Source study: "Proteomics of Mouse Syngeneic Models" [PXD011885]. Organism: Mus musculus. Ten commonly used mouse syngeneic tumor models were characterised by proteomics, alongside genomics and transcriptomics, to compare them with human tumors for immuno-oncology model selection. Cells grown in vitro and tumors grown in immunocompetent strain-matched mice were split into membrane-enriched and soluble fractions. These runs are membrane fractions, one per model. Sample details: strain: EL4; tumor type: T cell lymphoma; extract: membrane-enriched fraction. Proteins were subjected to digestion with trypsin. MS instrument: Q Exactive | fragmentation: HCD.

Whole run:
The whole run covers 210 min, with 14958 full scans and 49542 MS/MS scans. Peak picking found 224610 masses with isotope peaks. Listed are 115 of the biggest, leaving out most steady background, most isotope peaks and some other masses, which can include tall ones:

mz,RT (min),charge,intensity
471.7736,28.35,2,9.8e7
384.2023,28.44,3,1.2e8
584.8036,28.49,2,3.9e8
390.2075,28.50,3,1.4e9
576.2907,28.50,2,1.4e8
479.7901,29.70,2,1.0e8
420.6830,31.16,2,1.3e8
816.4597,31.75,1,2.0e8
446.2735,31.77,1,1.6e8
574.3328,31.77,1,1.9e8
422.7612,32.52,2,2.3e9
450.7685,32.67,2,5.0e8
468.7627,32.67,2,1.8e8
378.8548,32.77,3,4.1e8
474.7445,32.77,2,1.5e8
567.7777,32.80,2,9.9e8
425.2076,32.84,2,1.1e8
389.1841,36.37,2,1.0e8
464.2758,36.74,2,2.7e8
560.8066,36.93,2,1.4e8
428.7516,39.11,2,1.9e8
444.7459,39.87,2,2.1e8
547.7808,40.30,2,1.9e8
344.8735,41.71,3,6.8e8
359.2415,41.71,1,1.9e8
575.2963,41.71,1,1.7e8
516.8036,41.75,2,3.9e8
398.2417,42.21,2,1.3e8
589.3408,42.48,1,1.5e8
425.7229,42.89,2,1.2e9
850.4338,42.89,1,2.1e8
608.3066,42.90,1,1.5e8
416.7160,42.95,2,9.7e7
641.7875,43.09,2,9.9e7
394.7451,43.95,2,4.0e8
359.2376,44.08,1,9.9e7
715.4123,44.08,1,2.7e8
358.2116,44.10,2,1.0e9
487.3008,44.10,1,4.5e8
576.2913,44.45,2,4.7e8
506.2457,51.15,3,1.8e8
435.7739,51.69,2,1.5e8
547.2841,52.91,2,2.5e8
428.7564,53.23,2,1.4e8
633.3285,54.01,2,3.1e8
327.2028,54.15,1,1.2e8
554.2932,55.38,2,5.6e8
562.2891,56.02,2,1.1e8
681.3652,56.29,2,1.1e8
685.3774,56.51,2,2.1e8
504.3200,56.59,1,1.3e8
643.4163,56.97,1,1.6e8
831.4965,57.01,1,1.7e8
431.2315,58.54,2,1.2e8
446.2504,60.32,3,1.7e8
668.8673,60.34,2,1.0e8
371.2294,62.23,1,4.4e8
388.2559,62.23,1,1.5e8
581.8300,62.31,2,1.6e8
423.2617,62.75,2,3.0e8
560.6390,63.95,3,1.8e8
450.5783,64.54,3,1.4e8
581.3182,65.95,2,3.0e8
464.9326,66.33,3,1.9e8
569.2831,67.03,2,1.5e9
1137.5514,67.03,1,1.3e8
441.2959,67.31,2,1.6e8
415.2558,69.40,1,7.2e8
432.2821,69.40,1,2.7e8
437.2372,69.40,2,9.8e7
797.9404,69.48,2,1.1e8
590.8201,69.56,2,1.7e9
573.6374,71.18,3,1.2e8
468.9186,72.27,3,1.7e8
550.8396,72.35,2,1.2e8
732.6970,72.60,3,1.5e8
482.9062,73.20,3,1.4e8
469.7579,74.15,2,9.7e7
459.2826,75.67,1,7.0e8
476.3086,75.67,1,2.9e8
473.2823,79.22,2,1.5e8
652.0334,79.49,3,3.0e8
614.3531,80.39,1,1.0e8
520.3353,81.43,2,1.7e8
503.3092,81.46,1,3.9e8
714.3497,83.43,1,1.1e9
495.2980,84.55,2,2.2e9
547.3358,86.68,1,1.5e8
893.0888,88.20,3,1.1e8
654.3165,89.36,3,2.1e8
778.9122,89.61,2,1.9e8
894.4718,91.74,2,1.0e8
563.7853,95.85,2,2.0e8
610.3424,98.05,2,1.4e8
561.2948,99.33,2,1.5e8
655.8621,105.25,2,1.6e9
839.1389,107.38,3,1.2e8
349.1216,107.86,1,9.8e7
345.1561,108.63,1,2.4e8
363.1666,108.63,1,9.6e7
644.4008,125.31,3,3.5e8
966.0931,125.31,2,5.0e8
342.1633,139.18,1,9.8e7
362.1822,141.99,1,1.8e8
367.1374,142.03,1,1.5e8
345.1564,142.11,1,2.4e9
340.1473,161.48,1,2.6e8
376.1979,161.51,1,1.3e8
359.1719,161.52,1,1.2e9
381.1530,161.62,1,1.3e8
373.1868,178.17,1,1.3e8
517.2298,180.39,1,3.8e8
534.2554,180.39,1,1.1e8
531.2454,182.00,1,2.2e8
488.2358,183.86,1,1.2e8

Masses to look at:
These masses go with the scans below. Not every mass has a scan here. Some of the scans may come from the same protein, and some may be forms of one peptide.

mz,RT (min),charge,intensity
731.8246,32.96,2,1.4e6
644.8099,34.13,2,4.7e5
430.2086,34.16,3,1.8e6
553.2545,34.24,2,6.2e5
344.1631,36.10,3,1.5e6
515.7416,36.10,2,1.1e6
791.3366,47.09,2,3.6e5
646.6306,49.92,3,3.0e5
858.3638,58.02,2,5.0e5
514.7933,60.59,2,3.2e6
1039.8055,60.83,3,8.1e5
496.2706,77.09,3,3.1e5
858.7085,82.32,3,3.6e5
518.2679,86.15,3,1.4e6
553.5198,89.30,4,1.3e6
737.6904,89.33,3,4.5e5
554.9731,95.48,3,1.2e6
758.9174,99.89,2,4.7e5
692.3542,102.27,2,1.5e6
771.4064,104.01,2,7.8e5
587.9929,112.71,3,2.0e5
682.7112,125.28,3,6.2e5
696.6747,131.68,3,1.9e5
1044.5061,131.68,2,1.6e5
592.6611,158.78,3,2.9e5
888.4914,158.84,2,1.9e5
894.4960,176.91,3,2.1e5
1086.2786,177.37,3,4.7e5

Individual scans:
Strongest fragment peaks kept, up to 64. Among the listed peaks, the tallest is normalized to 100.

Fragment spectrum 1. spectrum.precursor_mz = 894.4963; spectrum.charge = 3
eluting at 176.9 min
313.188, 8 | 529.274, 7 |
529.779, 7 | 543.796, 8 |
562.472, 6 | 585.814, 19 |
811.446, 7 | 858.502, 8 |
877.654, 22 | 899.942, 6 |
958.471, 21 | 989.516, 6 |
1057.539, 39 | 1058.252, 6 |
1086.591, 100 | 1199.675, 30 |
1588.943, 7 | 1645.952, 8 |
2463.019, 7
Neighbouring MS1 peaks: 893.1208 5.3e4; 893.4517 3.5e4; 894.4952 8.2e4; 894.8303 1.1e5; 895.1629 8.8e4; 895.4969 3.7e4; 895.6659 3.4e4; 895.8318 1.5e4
Putative peptide: VLQGVNSEMVLAQLLPMVEQLLEK (90%)
Protein: HEAT repeat-containing protein 1 (Heatr1, G3X9B1)
What each peak is:
internal LAQ: 313.188
y9(2+): 543.796
y7: 858.502
b9: 958.471
b10: 1057.539
y9: 1086.591
y10: 1199.675

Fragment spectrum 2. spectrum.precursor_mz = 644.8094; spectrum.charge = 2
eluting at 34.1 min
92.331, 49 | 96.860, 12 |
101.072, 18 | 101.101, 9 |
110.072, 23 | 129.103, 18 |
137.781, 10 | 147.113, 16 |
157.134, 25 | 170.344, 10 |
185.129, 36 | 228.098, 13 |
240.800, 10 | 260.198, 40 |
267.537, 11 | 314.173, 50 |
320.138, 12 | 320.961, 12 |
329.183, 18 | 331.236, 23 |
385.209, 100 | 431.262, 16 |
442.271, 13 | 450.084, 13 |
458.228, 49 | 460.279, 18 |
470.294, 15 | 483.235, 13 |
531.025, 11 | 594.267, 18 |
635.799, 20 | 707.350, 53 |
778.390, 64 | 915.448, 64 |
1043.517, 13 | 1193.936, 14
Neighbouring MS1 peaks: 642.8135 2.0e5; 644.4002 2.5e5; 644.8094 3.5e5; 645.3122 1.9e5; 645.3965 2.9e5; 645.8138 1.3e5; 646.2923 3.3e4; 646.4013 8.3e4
Putative peptide: SSAQHALNSMSR (90%)
Protein: C-X-C chemokine receptor type 4 (Cxcr4, P70658)
What each peak is:
immonium Q: 101.072
immonium H: 110.072
b3-H2O: 228.098
y8(2+): 458.228
y5: 594.267
parent-H2O(2+): 635.799
y6: 707.350
y7: 778.390
y8: 915.448

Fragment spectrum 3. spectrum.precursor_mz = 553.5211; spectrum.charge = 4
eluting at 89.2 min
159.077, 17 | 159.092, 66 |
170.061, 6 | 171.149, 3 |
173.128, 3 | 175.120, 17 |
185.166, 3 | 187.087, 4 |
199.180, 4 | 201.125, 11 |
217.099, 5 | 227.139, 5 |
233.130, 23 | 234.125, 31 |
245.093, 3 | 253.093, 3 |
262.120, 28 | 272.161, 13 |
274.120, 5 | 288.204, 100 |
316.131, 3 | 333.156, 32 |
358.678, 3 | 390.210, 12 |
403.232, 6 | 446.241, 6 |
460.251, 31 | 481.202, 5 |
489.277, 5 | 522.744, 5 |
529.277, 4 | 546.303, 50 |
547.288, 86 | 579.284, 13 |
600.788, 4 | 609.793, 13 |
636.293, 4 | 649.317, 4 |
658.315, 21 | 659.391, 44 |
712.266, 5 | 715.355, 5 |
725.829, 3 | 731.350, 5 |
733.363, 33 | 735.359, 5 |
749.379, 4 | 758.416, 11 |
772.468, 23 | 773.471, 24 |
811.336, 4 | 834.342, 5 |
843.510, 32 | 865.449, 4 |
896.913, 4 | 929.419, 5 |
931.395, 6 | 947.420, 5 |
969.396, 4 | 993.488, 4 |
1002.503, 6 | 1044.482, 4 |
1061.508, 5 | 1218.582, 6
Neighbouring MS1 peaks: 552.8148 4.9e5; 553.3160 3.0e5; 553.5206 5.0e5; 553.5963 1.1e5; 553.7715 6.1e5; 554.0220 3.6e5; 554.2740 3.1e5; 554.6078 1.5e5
Putative peptide: SALLDDHLHSEPYWSGDLR (99%)
Protein: SUN domain-containing protein 2 (Sun2, Q8BJS4)
What each peak is:
b2: 159.077
immonium W: 159.092
y1: 175.120
internal DH: 253.093
b3: 272.161
internal WS: 274.120
y2: 288.204
y6-NH3(2+): 358.678
y3: 403.232
y4: 460.251
y5-H2O: 529.277
y5: 547.288
b11-H2O(2+): 600.788
b11(2+): 609.793
b12-H2O(2+): 649.317
b12(2+): 658.315
y6-H2O: 715.355
y6: 733.363
b8: 865.449
y8: 993.488
b9: 1002.503
b11: 1218.582

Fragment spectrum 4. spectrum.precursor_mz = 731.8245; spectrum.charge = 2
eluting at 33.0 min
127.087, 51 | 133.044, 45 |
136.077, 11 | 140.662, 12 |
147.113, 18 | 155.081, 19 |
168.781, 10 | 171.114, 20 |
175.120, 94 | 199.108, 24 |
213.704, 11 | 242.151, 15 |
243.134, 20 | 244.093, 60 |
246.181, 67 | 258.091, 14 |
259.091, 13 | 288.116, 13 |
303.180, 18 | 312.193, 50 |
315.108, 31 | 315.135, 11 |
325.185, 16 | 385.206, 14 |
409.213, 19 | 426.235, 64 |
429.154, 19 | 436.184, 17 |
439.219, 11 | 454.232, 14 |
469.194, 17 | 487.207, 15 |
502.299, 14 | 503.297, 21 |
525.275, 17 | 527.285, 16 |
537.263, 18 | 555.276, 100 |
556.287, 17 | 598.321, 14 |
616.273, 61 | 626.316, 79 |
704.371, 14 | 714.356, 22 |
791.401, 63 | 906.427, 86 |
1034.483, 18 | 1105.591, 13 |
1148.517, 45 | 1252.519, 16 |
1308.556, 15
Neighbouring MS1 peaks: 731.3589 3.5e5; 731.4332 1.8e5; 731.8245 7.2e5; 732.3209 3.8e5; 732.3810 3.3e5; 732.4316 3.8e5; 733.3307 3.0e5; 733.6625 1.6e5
Putative peptide: GPC(+57.02)NQDSSNSLQR (99%)
Protein: Sphingosine 1-phosphate receptor 5 (S1pr5, Q91X56)
What each peak is:
a2: 127.087
immonium C(cam): 133.044
b2: 155.081
y1: 175.120
y2: 303.180
b3: 315.108
b4: 429.154
y4: 503.297
y6: 704.371
y7: 791.401
y8: 906.427
y9: 1034.483
y10: 1148.517
y11: 1308.556

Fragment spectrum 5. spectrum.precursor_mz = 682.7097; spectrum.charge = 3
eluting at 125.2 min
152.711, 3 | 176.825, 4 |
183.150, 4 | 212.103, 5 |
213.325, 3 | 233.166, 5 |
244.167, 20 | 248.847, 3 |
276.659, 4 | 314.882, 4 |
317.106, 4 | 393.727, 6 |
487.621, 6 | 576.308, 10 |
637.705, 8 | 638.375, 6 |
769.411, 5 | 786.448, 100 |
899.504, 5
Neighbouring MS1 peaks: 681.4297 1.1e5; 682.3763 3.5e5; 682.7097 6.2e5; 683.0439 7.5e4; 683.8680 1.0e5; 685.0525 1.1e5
Putative peptide: LFQENSLLNSLPLNSLSR via the M+1 peak (25%); else AKKFYLC(+57.02)LFSGPSTSLPK via the M+2 peak (25%)
Protein: Renin receptor (Atp6ap2, Q9CYN9), if the peptide is right
What each peak is (first sequence):
a2: 233.166
y7(2+): 393.727
y5: 576.308
y7-NH3: 769.411
y7: 786.448

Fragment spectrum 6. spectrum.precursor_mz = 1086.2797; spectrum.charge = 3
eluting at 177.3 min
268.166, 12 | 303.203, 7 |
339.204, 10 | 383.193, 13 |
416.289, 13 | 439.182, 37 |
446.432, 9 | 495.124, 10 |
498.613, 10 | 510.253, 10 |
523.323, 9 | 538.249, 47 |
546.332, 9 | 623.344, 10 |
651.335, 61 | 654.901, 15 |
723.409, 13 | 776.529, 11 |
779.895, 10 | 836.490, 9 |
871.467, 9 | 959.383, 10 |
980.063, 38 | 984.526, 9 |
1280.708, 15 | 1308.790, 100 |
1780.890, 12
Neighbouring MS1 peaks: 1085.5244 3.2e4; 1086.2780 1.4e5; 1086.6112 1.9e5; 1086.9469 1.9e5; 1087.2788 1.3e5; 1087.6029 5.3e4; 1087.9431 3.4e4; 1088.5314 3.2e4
Putative peptide: DLFPAVDLLNSIPPDEVIPIGAAIEAGILVGK (60%)
Protein: Heat shock 70 kDa protein 14 (Hspa14, Q99M31), if the peptide is right
What each peak is:
internal PAV: 268.166
y3: 303.203
internal PIGA: 339.204
internal PAVD: 383.193
y4: 416.289
internal PPDE: 439.182
internal PIGAAI: 523.323
internal PPDEV: 538.249
internal PPDEVI: 651.335
y14(2+): 654.901
b8: 871.467
y20(2+): 980.063
b9: 984.526
b12-H2O: 1280.708
y14: 1308.790

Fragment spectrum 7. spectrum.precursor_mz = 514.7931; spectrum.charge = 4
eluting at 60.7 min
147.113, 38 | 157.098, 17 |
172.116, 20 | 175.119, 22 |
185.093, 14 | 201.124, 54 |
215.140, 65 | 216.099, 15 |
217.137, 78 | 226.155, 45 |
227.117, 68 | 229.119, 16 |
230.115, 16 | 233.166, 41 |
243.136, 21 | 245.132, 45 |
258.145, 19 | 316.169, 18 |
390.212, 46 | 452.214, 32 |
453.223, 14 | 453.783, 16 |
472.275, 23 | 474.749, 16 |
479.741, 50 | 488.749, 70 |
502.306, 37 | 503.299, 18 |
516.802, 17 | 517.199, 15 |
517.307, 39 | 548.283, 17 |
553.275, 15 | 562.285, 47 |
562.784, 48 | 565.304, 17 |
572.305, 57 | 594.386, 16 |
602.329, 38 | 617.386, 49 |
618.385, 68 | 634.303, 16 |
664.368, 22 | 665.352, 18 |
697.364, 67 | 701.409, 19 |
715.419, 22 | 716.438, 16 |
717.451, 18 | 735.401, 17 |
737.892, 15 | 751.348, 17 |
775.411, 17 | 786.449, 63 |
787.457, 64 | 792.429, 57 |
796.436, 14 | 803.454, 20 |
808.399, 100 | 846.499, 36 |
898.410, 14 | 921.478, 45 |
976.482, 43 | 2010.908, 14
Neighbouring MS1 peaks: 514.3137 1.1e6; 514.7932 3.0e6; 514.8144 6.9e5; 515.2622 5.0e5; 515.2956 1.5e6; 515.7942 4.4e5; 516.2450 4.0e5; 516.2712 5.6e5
Putative peptide: not identified

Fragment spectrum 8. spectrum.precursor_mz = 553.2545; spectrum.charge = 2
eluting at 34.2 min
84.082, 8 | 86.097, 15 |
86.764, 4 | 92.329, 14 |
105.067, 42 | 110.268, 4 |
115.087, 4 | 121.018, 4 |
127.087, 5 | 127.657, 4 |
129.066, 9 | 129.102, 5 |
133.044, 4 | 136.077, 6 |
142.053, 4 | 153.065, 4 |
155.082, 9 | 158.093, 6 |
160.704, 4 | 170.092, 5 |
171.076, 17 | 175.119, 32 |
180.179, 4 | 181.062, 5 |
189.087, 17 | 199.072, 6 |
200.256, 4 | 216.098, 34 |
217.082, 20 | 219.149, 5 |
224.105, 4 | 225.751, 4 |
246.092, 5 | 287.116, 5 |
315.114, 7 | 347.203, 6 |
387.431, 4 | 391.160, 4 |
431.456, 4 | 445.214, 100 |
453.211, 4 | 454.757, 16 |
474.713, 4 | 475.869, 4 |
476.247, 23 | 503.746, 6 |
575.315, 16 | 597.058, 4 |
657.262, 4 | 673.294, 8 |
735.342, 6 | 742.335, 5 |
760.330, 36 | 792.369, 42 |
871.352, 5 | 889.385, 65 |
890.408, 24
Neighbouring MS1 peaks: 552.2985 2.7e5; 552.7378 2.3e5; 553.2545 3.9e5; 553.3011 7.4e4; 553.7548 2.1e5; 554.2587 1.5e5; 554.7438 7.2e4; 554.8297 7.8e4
Putative peptide: TDPGC(+57.02)VETAR (99%)
Protein: GTPase IMAP family member 1 (Gimap1, P70224)
What each peak is:
immonium C(cam): 133.044
y1-NH3: 158.093
y1: 175.119
a2: 189.087
b2-H2O: 199.072
b2: 217.082
internal PGC(+57.02): 315.114
y3: 347.203
y8(2+): 445.214
y4: 476.247
y5: 575.315
y6: 735.342
y7: 792.369

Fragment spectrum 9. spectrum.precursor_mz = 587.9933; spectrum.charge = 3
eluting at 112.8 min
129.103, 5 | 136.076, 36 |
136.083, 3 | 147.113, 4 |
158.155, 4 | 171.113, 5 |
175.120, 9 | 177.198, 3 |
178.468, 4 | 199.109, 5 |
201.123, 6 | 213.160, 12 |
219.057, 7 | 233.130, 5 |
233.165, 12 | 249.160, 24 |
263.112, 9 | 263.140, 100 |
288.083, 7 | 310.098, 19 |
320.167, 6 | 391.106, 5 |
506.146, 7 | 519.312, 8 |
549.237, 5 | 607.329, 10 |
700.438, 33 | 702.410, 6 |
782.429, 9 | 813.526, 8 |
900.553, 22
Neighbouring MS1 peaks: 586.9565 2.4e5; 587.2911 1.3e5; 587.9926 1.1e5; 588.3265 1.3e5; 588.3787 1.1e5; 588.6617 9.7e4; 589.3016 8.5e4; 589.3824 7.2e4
Putative peptide: TPYLYSHSILGLLER (90%)
Protein: Mitogen-activated protein kinase kinase kinase kinase 1 (Map4k1, P70218)
What each peak is:
immonium Y: 136.076
a2: 171.113
y1: 175.120
b2: 199.109
y9(2+): 519.312
y6: 700.438
y13(2+): 782.429
y7: 813.526
y8: 900.553

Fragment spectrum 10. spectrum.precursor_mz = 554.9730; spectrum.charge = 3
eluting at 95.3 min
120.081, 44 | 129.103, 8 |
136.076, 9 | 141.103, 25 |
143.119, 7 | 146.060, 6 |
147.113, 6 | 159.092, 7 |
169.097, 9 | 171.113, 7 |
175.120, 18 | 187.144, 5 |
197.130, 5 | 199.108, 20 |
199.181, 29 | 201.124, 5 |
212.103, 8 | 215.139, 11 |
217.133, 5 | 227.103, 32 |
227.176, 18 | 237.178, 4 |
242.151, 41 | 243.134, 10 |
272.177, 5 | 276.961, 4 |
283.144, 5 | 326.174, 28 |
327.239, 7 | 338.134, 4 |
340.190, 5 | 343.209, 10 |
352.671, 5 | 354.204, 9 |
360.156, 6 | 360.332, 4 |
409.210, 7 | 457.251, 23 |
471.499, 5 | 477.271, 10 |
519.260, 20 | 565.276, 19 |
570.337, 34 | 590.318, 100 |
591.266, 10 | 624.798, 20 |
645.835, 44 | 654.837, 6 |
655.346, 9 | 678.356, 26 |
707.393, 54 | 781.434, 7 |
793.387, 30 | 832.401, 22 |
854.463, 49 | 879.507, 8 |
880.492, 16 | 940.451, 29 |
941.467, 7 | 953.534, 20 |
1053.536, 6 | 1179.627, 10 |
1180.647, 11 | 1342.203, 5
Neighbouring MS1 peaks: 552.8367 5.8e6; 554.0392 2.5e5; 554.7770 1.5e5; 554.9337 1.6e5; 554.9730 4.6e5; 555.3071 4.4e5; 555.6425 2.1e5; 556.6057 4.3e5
Putative peptide: AGLLEPEVFHLNPAR (99%)
Protein: Carnitine O-palmitoyltransferase 2, mitochondrial (Cpt2, P52825)
What each peak is:
immonium F: 120.081
internal GL-CO: 143.119
internal GL: 171.113
y1: 175.120
internal EP-CO: 199.108
internal LL-CO: 199.181
internal NP: 212.103
internal LE-CO: 215.139
internal EP: 227.103
internal LL: 227.176
b3: 242.151
internal LE: 243.134
internal PEV: 326.174
internal LEP: 340.190
y3: 343.209
y6(2+): 354.204
y4: 457.251
y8(2+): 477.271
y5: 570.337
y10(2+): 590.318
y11-H2O(2+): 645.835
y11(2+): 654.837
y6: 707.393
y7: 854.463
y8: 953.534
y10: 1179.627
Likely also present: APFDLFENR (2+, m/z 554.78): b2 169.097, y4 565.276, y5 678.356, y6 793.387, y7 940.451

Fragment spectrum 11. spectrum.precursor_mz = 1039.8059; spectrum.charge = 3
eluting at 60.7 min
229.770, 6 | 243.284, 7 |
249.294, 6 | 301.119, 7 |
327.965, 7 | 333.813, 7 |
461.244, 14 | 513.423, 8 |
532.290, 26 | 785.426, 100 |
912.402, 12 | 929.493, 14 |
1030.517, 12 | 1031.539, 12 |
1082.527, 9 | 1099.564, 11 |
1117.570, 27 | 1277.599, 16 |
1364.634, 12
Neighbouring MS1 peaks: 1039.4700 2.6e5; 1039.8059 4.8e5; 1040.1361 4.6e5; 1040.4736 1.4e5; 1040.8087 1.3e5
Putative peptide: SSSPSEHLSPQQDGVDTSC(+57.02)STGSPGVATANR via the M+1 peak (90%)
Protein: Sphingosine 1-phosphate receptor 5 (S1pr5, Q91X56)
What each peak is:
internal QDG: 301.119
y4: 461.244
y5: 532.290
y8: 785.426
b9: 912.402
y10: 929.493
y11: 1030.517
y12-H2O: 1099.564
y12: 1117.570
y13: 1277.599
y14: 1364.634

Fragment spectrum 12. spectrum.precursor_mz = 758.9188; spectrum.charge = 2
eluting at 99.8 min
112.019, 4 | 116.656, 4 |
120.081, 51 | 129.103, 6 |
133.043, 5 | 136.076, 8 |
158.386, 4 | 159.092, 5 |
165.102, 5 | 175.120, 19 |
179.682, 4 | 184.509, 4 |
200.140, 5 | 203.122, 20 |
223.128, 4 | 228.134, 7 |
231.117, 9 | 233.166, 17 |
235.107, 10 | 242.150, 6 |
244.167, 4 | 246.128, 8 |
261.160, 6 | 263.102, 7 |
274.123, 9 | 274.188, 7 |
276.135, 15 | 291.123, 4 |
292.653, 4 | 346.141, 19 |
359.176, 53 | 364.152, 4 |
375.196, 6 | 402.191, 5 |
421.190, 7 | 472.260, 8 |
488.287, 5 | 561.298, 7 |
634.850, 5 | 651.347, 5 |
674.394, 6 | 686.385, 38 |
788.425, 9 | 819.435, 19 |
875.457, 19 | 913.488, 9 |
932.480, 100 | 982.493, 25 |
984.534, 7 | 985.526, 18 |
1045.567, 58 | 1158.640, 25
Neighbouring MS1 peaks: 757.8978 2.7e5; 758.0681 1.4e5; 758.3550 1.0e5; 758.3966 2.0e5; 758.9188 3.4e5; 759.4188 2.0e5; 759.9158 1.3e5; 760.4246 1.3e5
Putative peptide: MVQLLGSNLSLGER (99%)
Protein: HEAT repeat-containing protein 1 (Heatr1, G3X9B1)
What each peak is:
y1: 175.120
internal VQ-CO: 200.140
a2: 203.122
internal VQ: 228.134
b2: 231.117
internal QL: 242.150
b3: 359.176
b4: 472.260
y5: 561.298
y12-H2O(2+): 634.850
y6: 674.394
y7: 788.425
y8: 875.457
y9: 932.480
y10: 1045.567
y11: 1158.640

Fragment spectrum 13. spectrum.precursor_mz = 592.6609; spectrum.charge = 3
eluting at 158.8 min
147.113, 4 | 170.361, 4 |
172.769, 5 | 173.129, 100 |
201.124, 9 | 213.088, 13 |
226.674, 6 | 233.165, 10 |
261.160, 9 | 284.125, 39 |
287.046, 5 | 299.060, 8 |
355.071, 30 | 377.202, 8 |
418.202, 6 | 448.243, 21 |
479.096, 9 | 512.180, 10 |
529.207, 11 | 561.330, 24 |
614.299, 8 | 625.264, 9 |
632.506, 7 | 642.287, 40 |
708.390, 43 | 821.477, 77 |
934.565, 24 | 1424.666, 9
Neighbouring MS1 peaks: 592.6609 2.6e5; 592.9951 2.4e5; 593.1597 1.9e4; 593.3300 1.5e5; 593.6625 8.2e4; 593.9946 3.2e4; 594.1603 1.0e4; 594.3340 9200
Putative peptide: SIPDAMNLILFLATEK (99%)
Protein: Leucine-rich PPR motif-containing protein, mitochondrial (Lrpprc, Q6PB66)
What each peak is:
y1: 147.113
a2: 173.129
b2: 201.124
internal PD: 213.088
internal LF-CO: 233.165
internal LF: 261.160
internal PDA: 284.125
y3: 377.202
y4: 448.243
internal PDAMN: 529.207
y5: 561.330
y6: 708.390
y7: 821.477
y8: 934.565

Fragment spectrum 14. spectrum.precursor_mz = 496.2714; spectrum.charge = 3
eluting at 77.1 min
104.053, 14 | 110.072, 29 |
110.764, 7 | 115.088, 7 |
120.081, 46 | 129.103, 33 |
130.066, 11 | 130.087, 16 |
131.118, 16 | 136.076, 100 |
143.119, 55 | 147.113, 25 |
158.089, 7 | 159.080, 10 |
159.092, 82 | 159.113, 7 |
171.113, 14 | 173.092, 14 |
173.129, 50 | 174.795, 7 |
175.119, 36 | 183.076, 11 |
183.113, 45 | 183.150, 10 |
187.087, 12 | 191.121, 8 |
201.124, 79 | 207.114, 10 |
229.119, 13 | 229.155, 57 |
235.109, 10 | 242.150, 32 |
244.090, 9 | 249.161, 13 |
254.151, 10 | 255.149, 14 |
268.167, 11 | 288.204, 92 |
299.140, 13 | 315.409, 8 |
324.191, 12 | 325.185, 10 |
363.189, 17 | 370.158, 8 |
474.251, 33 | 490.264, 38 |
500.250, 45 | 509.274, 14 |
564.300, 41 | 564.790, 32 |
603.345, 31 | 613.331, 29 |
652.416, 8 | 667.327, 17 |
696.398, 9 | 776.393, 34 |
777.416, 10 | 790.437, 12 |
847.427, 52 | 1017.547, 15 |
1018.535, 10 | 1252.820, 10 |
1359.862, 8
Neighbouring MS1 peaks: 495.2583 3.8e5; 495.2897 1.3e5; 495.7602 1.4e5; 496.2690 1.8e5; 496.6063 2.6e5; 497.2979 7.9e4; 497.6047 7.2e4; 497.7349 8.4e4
Putative peptide: EVLQGLAYLHSEK (99%)
Protein: Mitogen-activated protein kinase kinase kinase kinase 1 (Map4k1, P70218)
What each peak is:
immonium H: 110.072
y1-H2O: 129.103
y2-NH3(2+): 130.066
y1-NH3: 130.087
immonium Y: 136.076
internal GL-CO: 143.119
y1: 147.113
internal GL: 171.113
y3-H2O(2+): 173.092
a2: 201.124
internal AY-CO: 207.114
b2: 229.119
internal AY: 235.109
internal LQ: 242.150
b3-H2O: 324.191
y3: 363.189
parent-H2O(3+): 490.264
y4: 500.250
y9(2+): 509.274
y10-H2O(2+): 564.300
y10-NH3(2+): 564.790
y5: 613.331
y6: 776.393
y7: 847.427
y9: 1017.547

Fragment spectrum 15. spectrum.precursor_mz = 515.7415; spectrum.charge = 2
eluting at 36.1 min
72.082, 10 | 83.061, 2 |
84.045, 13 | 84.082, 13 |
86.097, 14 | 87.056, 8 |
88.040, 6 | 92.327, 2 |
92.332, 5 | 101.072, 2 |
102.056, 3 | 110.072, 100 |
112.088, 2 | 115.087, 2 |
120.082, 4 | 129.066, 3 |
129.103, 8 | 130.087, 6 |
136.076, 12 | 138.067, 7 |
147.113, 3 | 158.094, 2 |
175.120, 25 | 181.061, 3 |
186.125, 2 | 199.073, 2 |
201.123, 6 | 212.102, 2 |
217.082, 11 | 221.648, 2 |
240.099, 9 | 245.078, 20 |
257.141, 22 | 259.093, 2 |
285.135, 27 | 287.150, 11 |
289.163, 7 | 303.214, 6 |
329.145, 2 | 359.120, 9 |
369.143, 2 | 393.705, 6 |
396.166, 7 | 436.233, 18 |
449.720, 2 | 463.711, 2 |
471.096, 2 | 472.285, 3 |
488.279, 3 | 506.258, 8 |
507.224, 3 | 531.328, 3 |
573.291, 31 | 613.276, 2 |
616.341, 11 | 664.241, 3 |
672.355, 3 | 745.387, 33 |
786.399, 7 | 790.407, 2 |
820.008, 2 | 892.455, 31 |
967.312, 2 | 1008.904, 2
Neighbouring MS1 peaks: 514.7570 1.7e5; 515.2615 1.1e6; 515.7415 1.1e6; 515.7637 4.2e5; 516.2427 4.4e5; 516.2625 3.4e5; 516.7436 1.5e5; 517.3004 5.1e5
Putative peptide: DENVHFNR (99%)
Protein: C-X-C chemokine receptor type 4 (Cxcr4, P70658)
What each peak is:
immonium V: 72.082
immonium E-H2O: 84.045
immonium N: 87.056
a1: 88.040
immonium E: 102.056
immonium H: 110.072
immonium R-NH3: 112.088
immonium F: 120.082
y1-NH3: 158.094
y1: 175.120
a2: 217.082
b2: 245.078
y4(2+): 287.150
y2: 289.163
b3: 359.120
y6(2+): 393.705
y3: 436.233
parent-NH3(2+): 507.224
y4: 573.291
y5: 672.355
y6: 786.399
Likely also present: HFEQAIER (2+, m/z 515.26): b2 285.135, b5 613.276, y5 616.341, y6 745.387, y7 892.455

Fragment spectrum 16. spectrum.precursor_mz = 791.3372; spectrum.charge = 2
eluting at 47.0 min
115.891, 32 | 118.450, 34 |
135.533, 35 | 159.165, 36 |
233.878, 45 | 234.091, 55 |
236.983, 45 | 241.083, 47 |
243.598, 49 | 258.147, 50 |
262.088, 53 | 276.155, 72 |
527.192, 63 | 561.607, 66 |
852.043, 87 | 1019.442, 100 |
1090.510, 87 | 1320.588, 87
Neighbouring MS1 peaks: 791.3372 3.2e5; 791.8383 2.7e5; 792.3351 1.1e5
Putative peptide: C(+57.02)TTEAEQEVEEEK (90%)
Protein: RELT-like protein 1 (Rell1, Q8K2J7)
What each peak is:
a2: 234.091
y2-H2O: 258.147
b2: 262.088
y2: 276.155
y8: 1019.442
y9: 1090.510
y11: 1320.588

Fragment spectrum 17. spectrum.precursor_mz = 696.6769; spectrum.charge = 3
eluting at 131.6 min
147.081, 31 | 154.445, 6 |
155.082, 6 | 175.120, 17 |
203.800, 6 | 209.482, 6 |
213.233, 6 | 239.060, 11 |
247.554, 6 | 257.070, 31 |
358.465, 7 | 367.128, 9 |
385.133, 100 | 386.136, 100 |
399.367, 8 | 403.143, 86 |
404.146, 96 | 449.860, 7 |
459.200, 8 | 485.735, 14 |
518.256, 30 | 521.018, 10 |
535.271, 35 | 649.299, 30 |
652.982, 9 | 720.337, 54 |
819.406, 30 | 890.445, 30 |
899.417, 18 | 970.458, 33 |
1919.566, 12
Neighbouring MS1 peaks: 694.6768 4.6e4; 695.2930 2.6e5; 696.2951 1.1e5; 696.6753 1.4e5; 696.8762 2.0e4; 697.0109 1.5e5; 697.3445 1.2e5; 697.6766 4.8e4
Putative peptide: TPEIPMTEAVEAVAMVEDR (90%)
Protein: Mitogen-activated protein kinase kinase kinase kinase 1 (Map4k1, P70218)
What each peak is:
y1: 175.120
y4: 518.256
y5: 649.299
y6: 720.337
y7: 819.406
y8: 890.445
b8: 899.417
b9: 970.458

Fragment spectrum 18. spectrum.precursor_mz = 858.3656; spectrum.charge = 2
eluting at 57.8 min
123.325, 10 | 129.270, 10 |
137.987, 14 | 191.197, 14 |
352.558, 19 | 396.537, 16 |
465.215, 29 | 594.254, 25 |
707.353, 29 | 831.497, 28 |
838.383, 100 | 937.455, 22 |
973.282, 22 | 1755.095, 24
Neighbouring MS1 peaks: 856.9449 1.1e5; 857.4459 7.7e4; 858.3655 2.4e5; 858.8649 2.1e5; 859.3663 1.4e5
Putative peptide: ESTSGDDSVMIEC(+57.02)SAK (90%)
Protein: Heat shock 70 kDa protein 14 (Hspa14, Q99M31)
What each peak is:
y4: 465.215
y5: 594.254
y7: 838.383
y8: 937.455

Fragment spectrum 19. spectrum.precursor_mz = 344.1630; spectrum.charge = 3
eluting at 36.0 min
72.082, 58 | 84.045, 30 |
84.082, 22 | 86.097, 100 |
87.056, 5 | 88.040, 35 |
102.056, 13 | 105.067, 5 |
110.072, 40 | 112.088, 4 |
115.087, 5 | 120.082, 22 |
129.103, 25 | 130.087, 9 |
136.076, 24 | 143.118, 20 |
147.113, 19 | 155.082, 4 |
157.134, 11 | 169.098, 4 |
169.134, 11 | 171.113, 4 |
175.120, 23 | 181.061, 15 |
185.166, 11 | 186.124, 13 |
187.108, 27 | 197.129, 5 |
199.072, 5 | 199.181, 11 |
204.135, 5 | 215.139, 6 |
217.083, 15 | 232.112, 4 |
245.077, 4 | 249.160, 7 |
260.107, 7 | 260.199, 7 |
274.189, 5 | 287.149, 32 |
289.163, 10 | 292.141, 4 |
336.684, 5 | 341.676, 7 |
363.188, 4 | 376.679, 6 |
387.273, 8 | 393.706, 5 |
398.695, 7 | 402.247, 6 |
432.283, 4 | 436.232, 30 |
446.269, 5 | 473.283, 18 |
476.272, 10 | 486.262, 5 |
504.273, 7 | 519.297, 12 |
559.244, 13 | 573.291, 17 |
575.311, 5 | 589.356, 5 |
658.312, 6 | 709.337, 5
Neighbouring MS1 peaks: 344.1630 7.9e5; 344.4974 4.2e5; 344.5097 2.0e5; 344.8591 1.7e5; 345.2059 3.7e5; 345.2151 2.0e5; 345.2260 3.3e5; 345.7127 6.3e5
Same neutral mass as scan 15, at another charge and at about the same time. The peaks in common include that scan's b2, y1, y2, y3, y4, y4(2+) and y6(2+).
Putative peptide: DENVHFNR (99%)
Protein: C-X-C chemokine receptor type 4 (Cxcr4, P70658)
What each peak is:
immonium V: 72.082
immonium E-H2O: 84.045
immonium N: 87.056
a1: 88.040
immonium E: 102.056
immonium H: 110.072
immonium R-NH3: 112.088
immonium F: 120.082
y1: 175.120
a2: 217.083
b2: 245.077
y4(2+): 287.149
y2: 289.163
y5(2+): 336.684
y6(2+): 393.706
y3: 436.232
y4: 573.291

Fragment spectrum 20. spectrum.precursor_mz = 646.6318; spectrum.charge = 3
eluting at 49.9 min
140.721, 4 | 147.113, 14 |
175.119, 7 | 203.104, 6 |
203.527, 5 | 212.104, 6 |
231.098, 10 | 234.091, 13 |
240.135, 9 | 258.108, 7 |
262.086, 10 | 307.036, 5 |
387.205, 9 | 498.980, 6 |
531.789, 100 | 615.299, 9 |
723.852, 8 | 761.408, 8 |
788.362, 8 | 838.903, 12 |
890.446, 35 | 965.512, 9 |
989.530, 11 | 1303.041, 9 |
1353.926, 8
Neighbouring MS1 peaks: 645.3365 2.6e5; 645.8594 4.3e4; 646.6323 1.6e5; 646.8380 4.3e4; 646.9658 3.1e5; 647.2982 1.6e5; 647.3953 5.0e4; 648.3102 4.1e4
Putative peptide: C(+57.02)TTEAEQEVEEEKVEK (90%)
Protein: RELT-like protein 1 (Rell1, Q8K2J7)
What each peak is:
y1: 147.113
a2: 234.091
b2: 262.086
y10-NH3(2+): 615.299
y12(2+): 723.852
y6: 761.408
y13(2+): 788.362
y14(2+): 838.903
y7: 890.446
y8: 989.530

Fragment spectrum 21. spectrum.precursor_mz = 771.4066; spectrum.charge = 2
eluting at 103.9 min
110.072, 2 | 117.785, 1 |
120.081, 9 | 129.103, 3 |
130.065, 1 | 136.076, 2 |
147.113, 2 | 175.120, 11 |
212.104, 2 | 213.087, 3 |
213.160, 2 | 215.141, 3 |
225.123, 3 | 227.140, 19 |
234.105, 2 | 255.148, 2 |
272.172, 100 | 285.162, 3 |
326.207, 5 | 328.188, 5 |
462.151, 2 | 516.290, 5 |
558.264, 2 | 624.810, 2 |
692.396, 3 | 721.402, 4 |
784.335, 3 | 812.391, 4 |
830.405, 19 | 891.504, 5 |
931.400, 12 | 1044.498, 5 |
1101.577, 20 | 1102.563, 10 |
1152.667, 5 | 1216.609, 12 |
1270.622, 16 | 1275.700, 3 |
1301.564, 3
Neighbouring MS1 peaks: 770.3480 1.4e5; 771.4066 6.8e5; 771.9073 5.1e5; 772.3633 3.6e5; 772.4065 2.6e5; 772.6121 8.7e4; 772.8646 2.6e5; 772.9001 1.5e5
Putative peptide: (+42.01)-ALVDPDIFNKDPR (90%)
Protein: Mitogen-activated protein kinase kinase kinase kinase 1 (Map4k1, P70218)
What each peak is:
immonium F: 120.081
y1: 175.120
internal DP: 213.087
internal LV: 213.160
b2: 227.140
y2-NH3: 255.148
y2: 272.172
b3: 326.207
internal LVD: 328.188
y9: 1101.577
y10: 1216.609
b11: 1270.622

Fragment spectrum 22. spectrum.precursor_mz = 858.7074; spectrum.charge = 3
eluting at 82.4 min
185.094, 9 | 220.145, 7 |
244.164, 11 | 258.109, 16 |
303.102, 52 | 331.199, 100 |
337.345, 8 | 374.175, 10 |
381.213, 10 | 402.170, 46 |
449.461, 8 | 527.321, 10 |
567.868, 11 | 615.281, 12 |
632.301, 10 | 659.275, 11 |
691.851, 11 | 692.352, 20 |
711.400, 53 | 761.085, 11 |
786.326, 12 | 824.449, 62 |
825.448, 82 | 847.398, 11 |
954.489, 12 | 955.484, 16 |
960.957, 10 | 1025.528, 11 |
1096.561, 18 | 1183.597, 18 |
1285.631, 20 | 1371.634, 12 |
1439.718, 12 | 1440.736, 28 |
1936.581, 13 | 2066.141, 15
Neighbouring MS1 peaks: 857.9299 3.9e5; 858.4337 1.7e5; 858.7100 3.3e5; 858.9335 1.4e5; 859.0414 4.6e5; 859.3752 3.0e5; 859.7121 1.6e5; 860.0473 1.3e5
Putative peptide: (+42.01)-MEVQESGC(+57.02)DPSESGAQEPSPVPSK (90%)
Protein: Replication factor C subunit 2 (Rfc2, Q9WUK4)
What each peak is:
internal PS: 185.094
internal QE: 258.109
b2: 303.102
y3: 331.199
a3: 374.175
internal PSPV: 381.213
b3: 402.170
y5: 527.321
b5: 659.275
y7: 711.400
y11: 1096.561
y12: 1183.597

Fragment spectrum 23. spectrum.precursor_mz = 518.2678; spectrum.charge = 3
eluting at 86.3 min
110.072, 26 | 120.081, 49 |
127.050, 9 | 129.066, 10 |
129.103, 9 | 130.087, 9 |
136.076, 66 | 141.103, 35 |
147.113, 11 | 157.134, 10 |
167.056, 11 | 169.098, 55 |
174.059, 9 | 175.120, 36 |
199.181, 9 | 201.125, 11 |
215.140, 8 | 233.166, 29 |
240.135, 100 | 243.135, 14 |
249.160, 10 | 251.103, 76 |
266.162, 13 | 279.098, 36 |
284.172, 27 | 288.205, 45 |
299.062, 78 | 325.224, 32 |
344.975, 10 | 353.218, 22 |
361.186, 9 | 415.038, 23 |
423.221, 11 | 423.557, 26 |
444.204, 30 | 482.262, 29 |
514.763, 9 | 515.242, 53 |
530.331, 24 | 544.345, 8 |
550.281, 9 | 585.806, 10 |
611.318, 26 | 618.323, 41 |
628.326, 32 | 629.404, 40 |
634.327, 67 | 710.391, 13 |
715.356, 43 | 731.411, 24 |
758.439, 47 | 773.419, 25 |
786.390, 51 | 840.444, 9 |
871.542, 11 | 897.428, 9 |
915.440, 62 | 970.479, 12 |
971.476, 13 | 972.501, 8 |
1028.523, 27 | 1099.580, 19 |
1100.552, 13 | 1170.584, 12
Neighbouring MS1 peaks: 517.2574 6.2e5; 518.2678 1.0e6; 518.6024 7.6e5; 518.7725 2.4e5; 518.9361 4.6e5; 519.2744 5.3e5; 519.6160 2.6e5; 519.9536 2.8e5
Putative peptide: GDLPAALEASIAC(+57.02)HK (99%)
Protein: Leucine-rich PPR motif-containing protein, mitochondrial (Lrpprc, Q6PB66)
What each peak is:
immonium H: 110.072
y1-H2O: 129.103
y1-NH3: 130.087
y1: 147.113
internal PAA: 240.135
y2-H2O: 266.162
y2: 284.172
internal LPAA: 353.218
y12(3+): 423.221
y3: 444.204
internal PAALE: 482.262
y9(2+): 514.763
y4: 515.242
y10(2+): 550.281
y11(2+): 585.806
y5: 628.326
y12(2+): 634.327
y6: 715.356
y7: 786.390
y8-H2O: 897.428
y8: 915.440
y9: 1028.523
y11: 1170.584

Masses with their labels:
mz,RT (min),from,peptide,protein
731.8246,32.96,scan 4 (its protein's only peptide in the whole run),GPC(+57.02)NQDSSNSLQR,S1pr5 (rests on one peptide)
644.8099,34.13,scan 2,SSAQHALNSMSR,Cxcr4
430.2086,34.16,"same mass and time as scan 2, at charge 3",SSAQHALNSMSR,Cxcr4
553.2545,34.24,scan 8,TDPGC(+57.02)VETAR,Gimap1
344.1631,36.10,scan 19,DENVHFNR,Cxcr4
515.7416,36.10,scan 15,DENVHFNR,Cxcr4
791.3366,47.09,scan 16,C(+57.02)TTEAEQEVEEEK,Rell1
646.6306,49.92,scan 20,C(+57.02)TTEAEQEVEEEKVEK,Rell1
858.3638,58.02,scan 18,ESTSGDDSVMIEC(+57.02)SAK,Hspa14
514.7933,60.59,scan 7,no label,-
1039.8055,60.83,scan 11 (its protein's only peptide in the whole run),SSSPSEHLSPQQDGVDTSC(+57.02)STGSPGVATANR via the M+1 peak,S1pr5 (rests on one peptide)
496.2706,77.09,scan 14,EVLQGLAYLHSEK,Map4k1
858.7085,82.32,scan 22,(+42.01)-MEVQESGC(+57.02)DPSESGAQEPSPVPSK,Rfc2
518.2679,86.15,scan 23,GDLPAALEASIAC(+57.02)HK,Lrpprc
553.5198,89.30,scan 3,SALLDDHLHSEPYWSGDLR,Sun2
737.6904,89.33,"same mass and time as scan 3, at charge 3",SALLDDHLHSEPYWSGDLR,Sun2
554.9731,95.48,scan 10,AGLLEPEVFHLNPAR,Cpt2
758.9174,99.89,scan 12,MVQLLGSNLSLGER,Heatr1
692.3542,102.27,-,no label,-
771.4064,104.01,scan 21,(+42.01)-ALVDPDIFNKDPR,Map4k1
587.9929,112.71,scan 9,TPYLYSHSILGLLER,Map4k1
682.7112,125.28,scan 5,LFQENSLLNSLPLNSLSR via the M+1 peak (only a guess),"Atp6ap2, if the peptide is right"
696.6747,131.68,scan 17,TPEIPMTEAVEAVAMVEDR,Map4k1
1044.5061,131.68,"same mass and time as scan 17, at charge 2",TPEIPMTEAVEAVAMVEDR,Map4k1
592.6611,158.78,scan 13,SIPDAMNLILFLATEK,Lrpprc
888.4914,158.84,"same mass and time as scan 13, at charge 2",SIPDAMNLILFLATEK,Lrpprc
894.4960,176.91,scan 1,VLQGVNSEMVLAQLLPMVEQLLEK,Heatr1
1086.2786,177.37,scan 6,DLFPAVDLLNSIPPDEVIPIGAAIEAGILVGK (uncertain),"Hspa14, if the peptide is right"

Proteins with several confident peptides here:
- Scans 1 and 12: 2 peptides of HEAT repeat-containing protein 1 (Heatr1, G3X9B1). These scans cover residues 664-677 and 1021-1044 of its 2143 residues.
- Scans 2, 15 and 19: 2 peptides of C-X-C chemokine receptor type 4 (Cxcr4, P70658). These scans cover residues 33-40 and 318-329 of its 359 residues.
- Scans 4 and 11: 2 peptides of Sphingosine 1-phosphate receptor 5 (S1pr5, Q91X56). These scans cover residues 327-339 and 362-392 of its 400 residues.
- Scans 9, 14, 17 and 21: 4 peptides of Mitogen-activated protein kinase kinase kinase kinase 1 (Map4k1, P70218). These scans cover residues 2-14, 120-132, 565-579 and 750-768 of its 827 residues.
- Scans 13 and 23: 2 peptides of Leucine-rich PPR motif-containing protein, mitochondrial (Lrpprc, Q6PB66). These scans cover residues 333-348 and 835-849 of its 1392 residues.
- Scans 16 and 20: 2 peptides of RELT-like protein 1 (Rell1, Q8K2J7). These scans cover residues 89-104 of its 272 residues.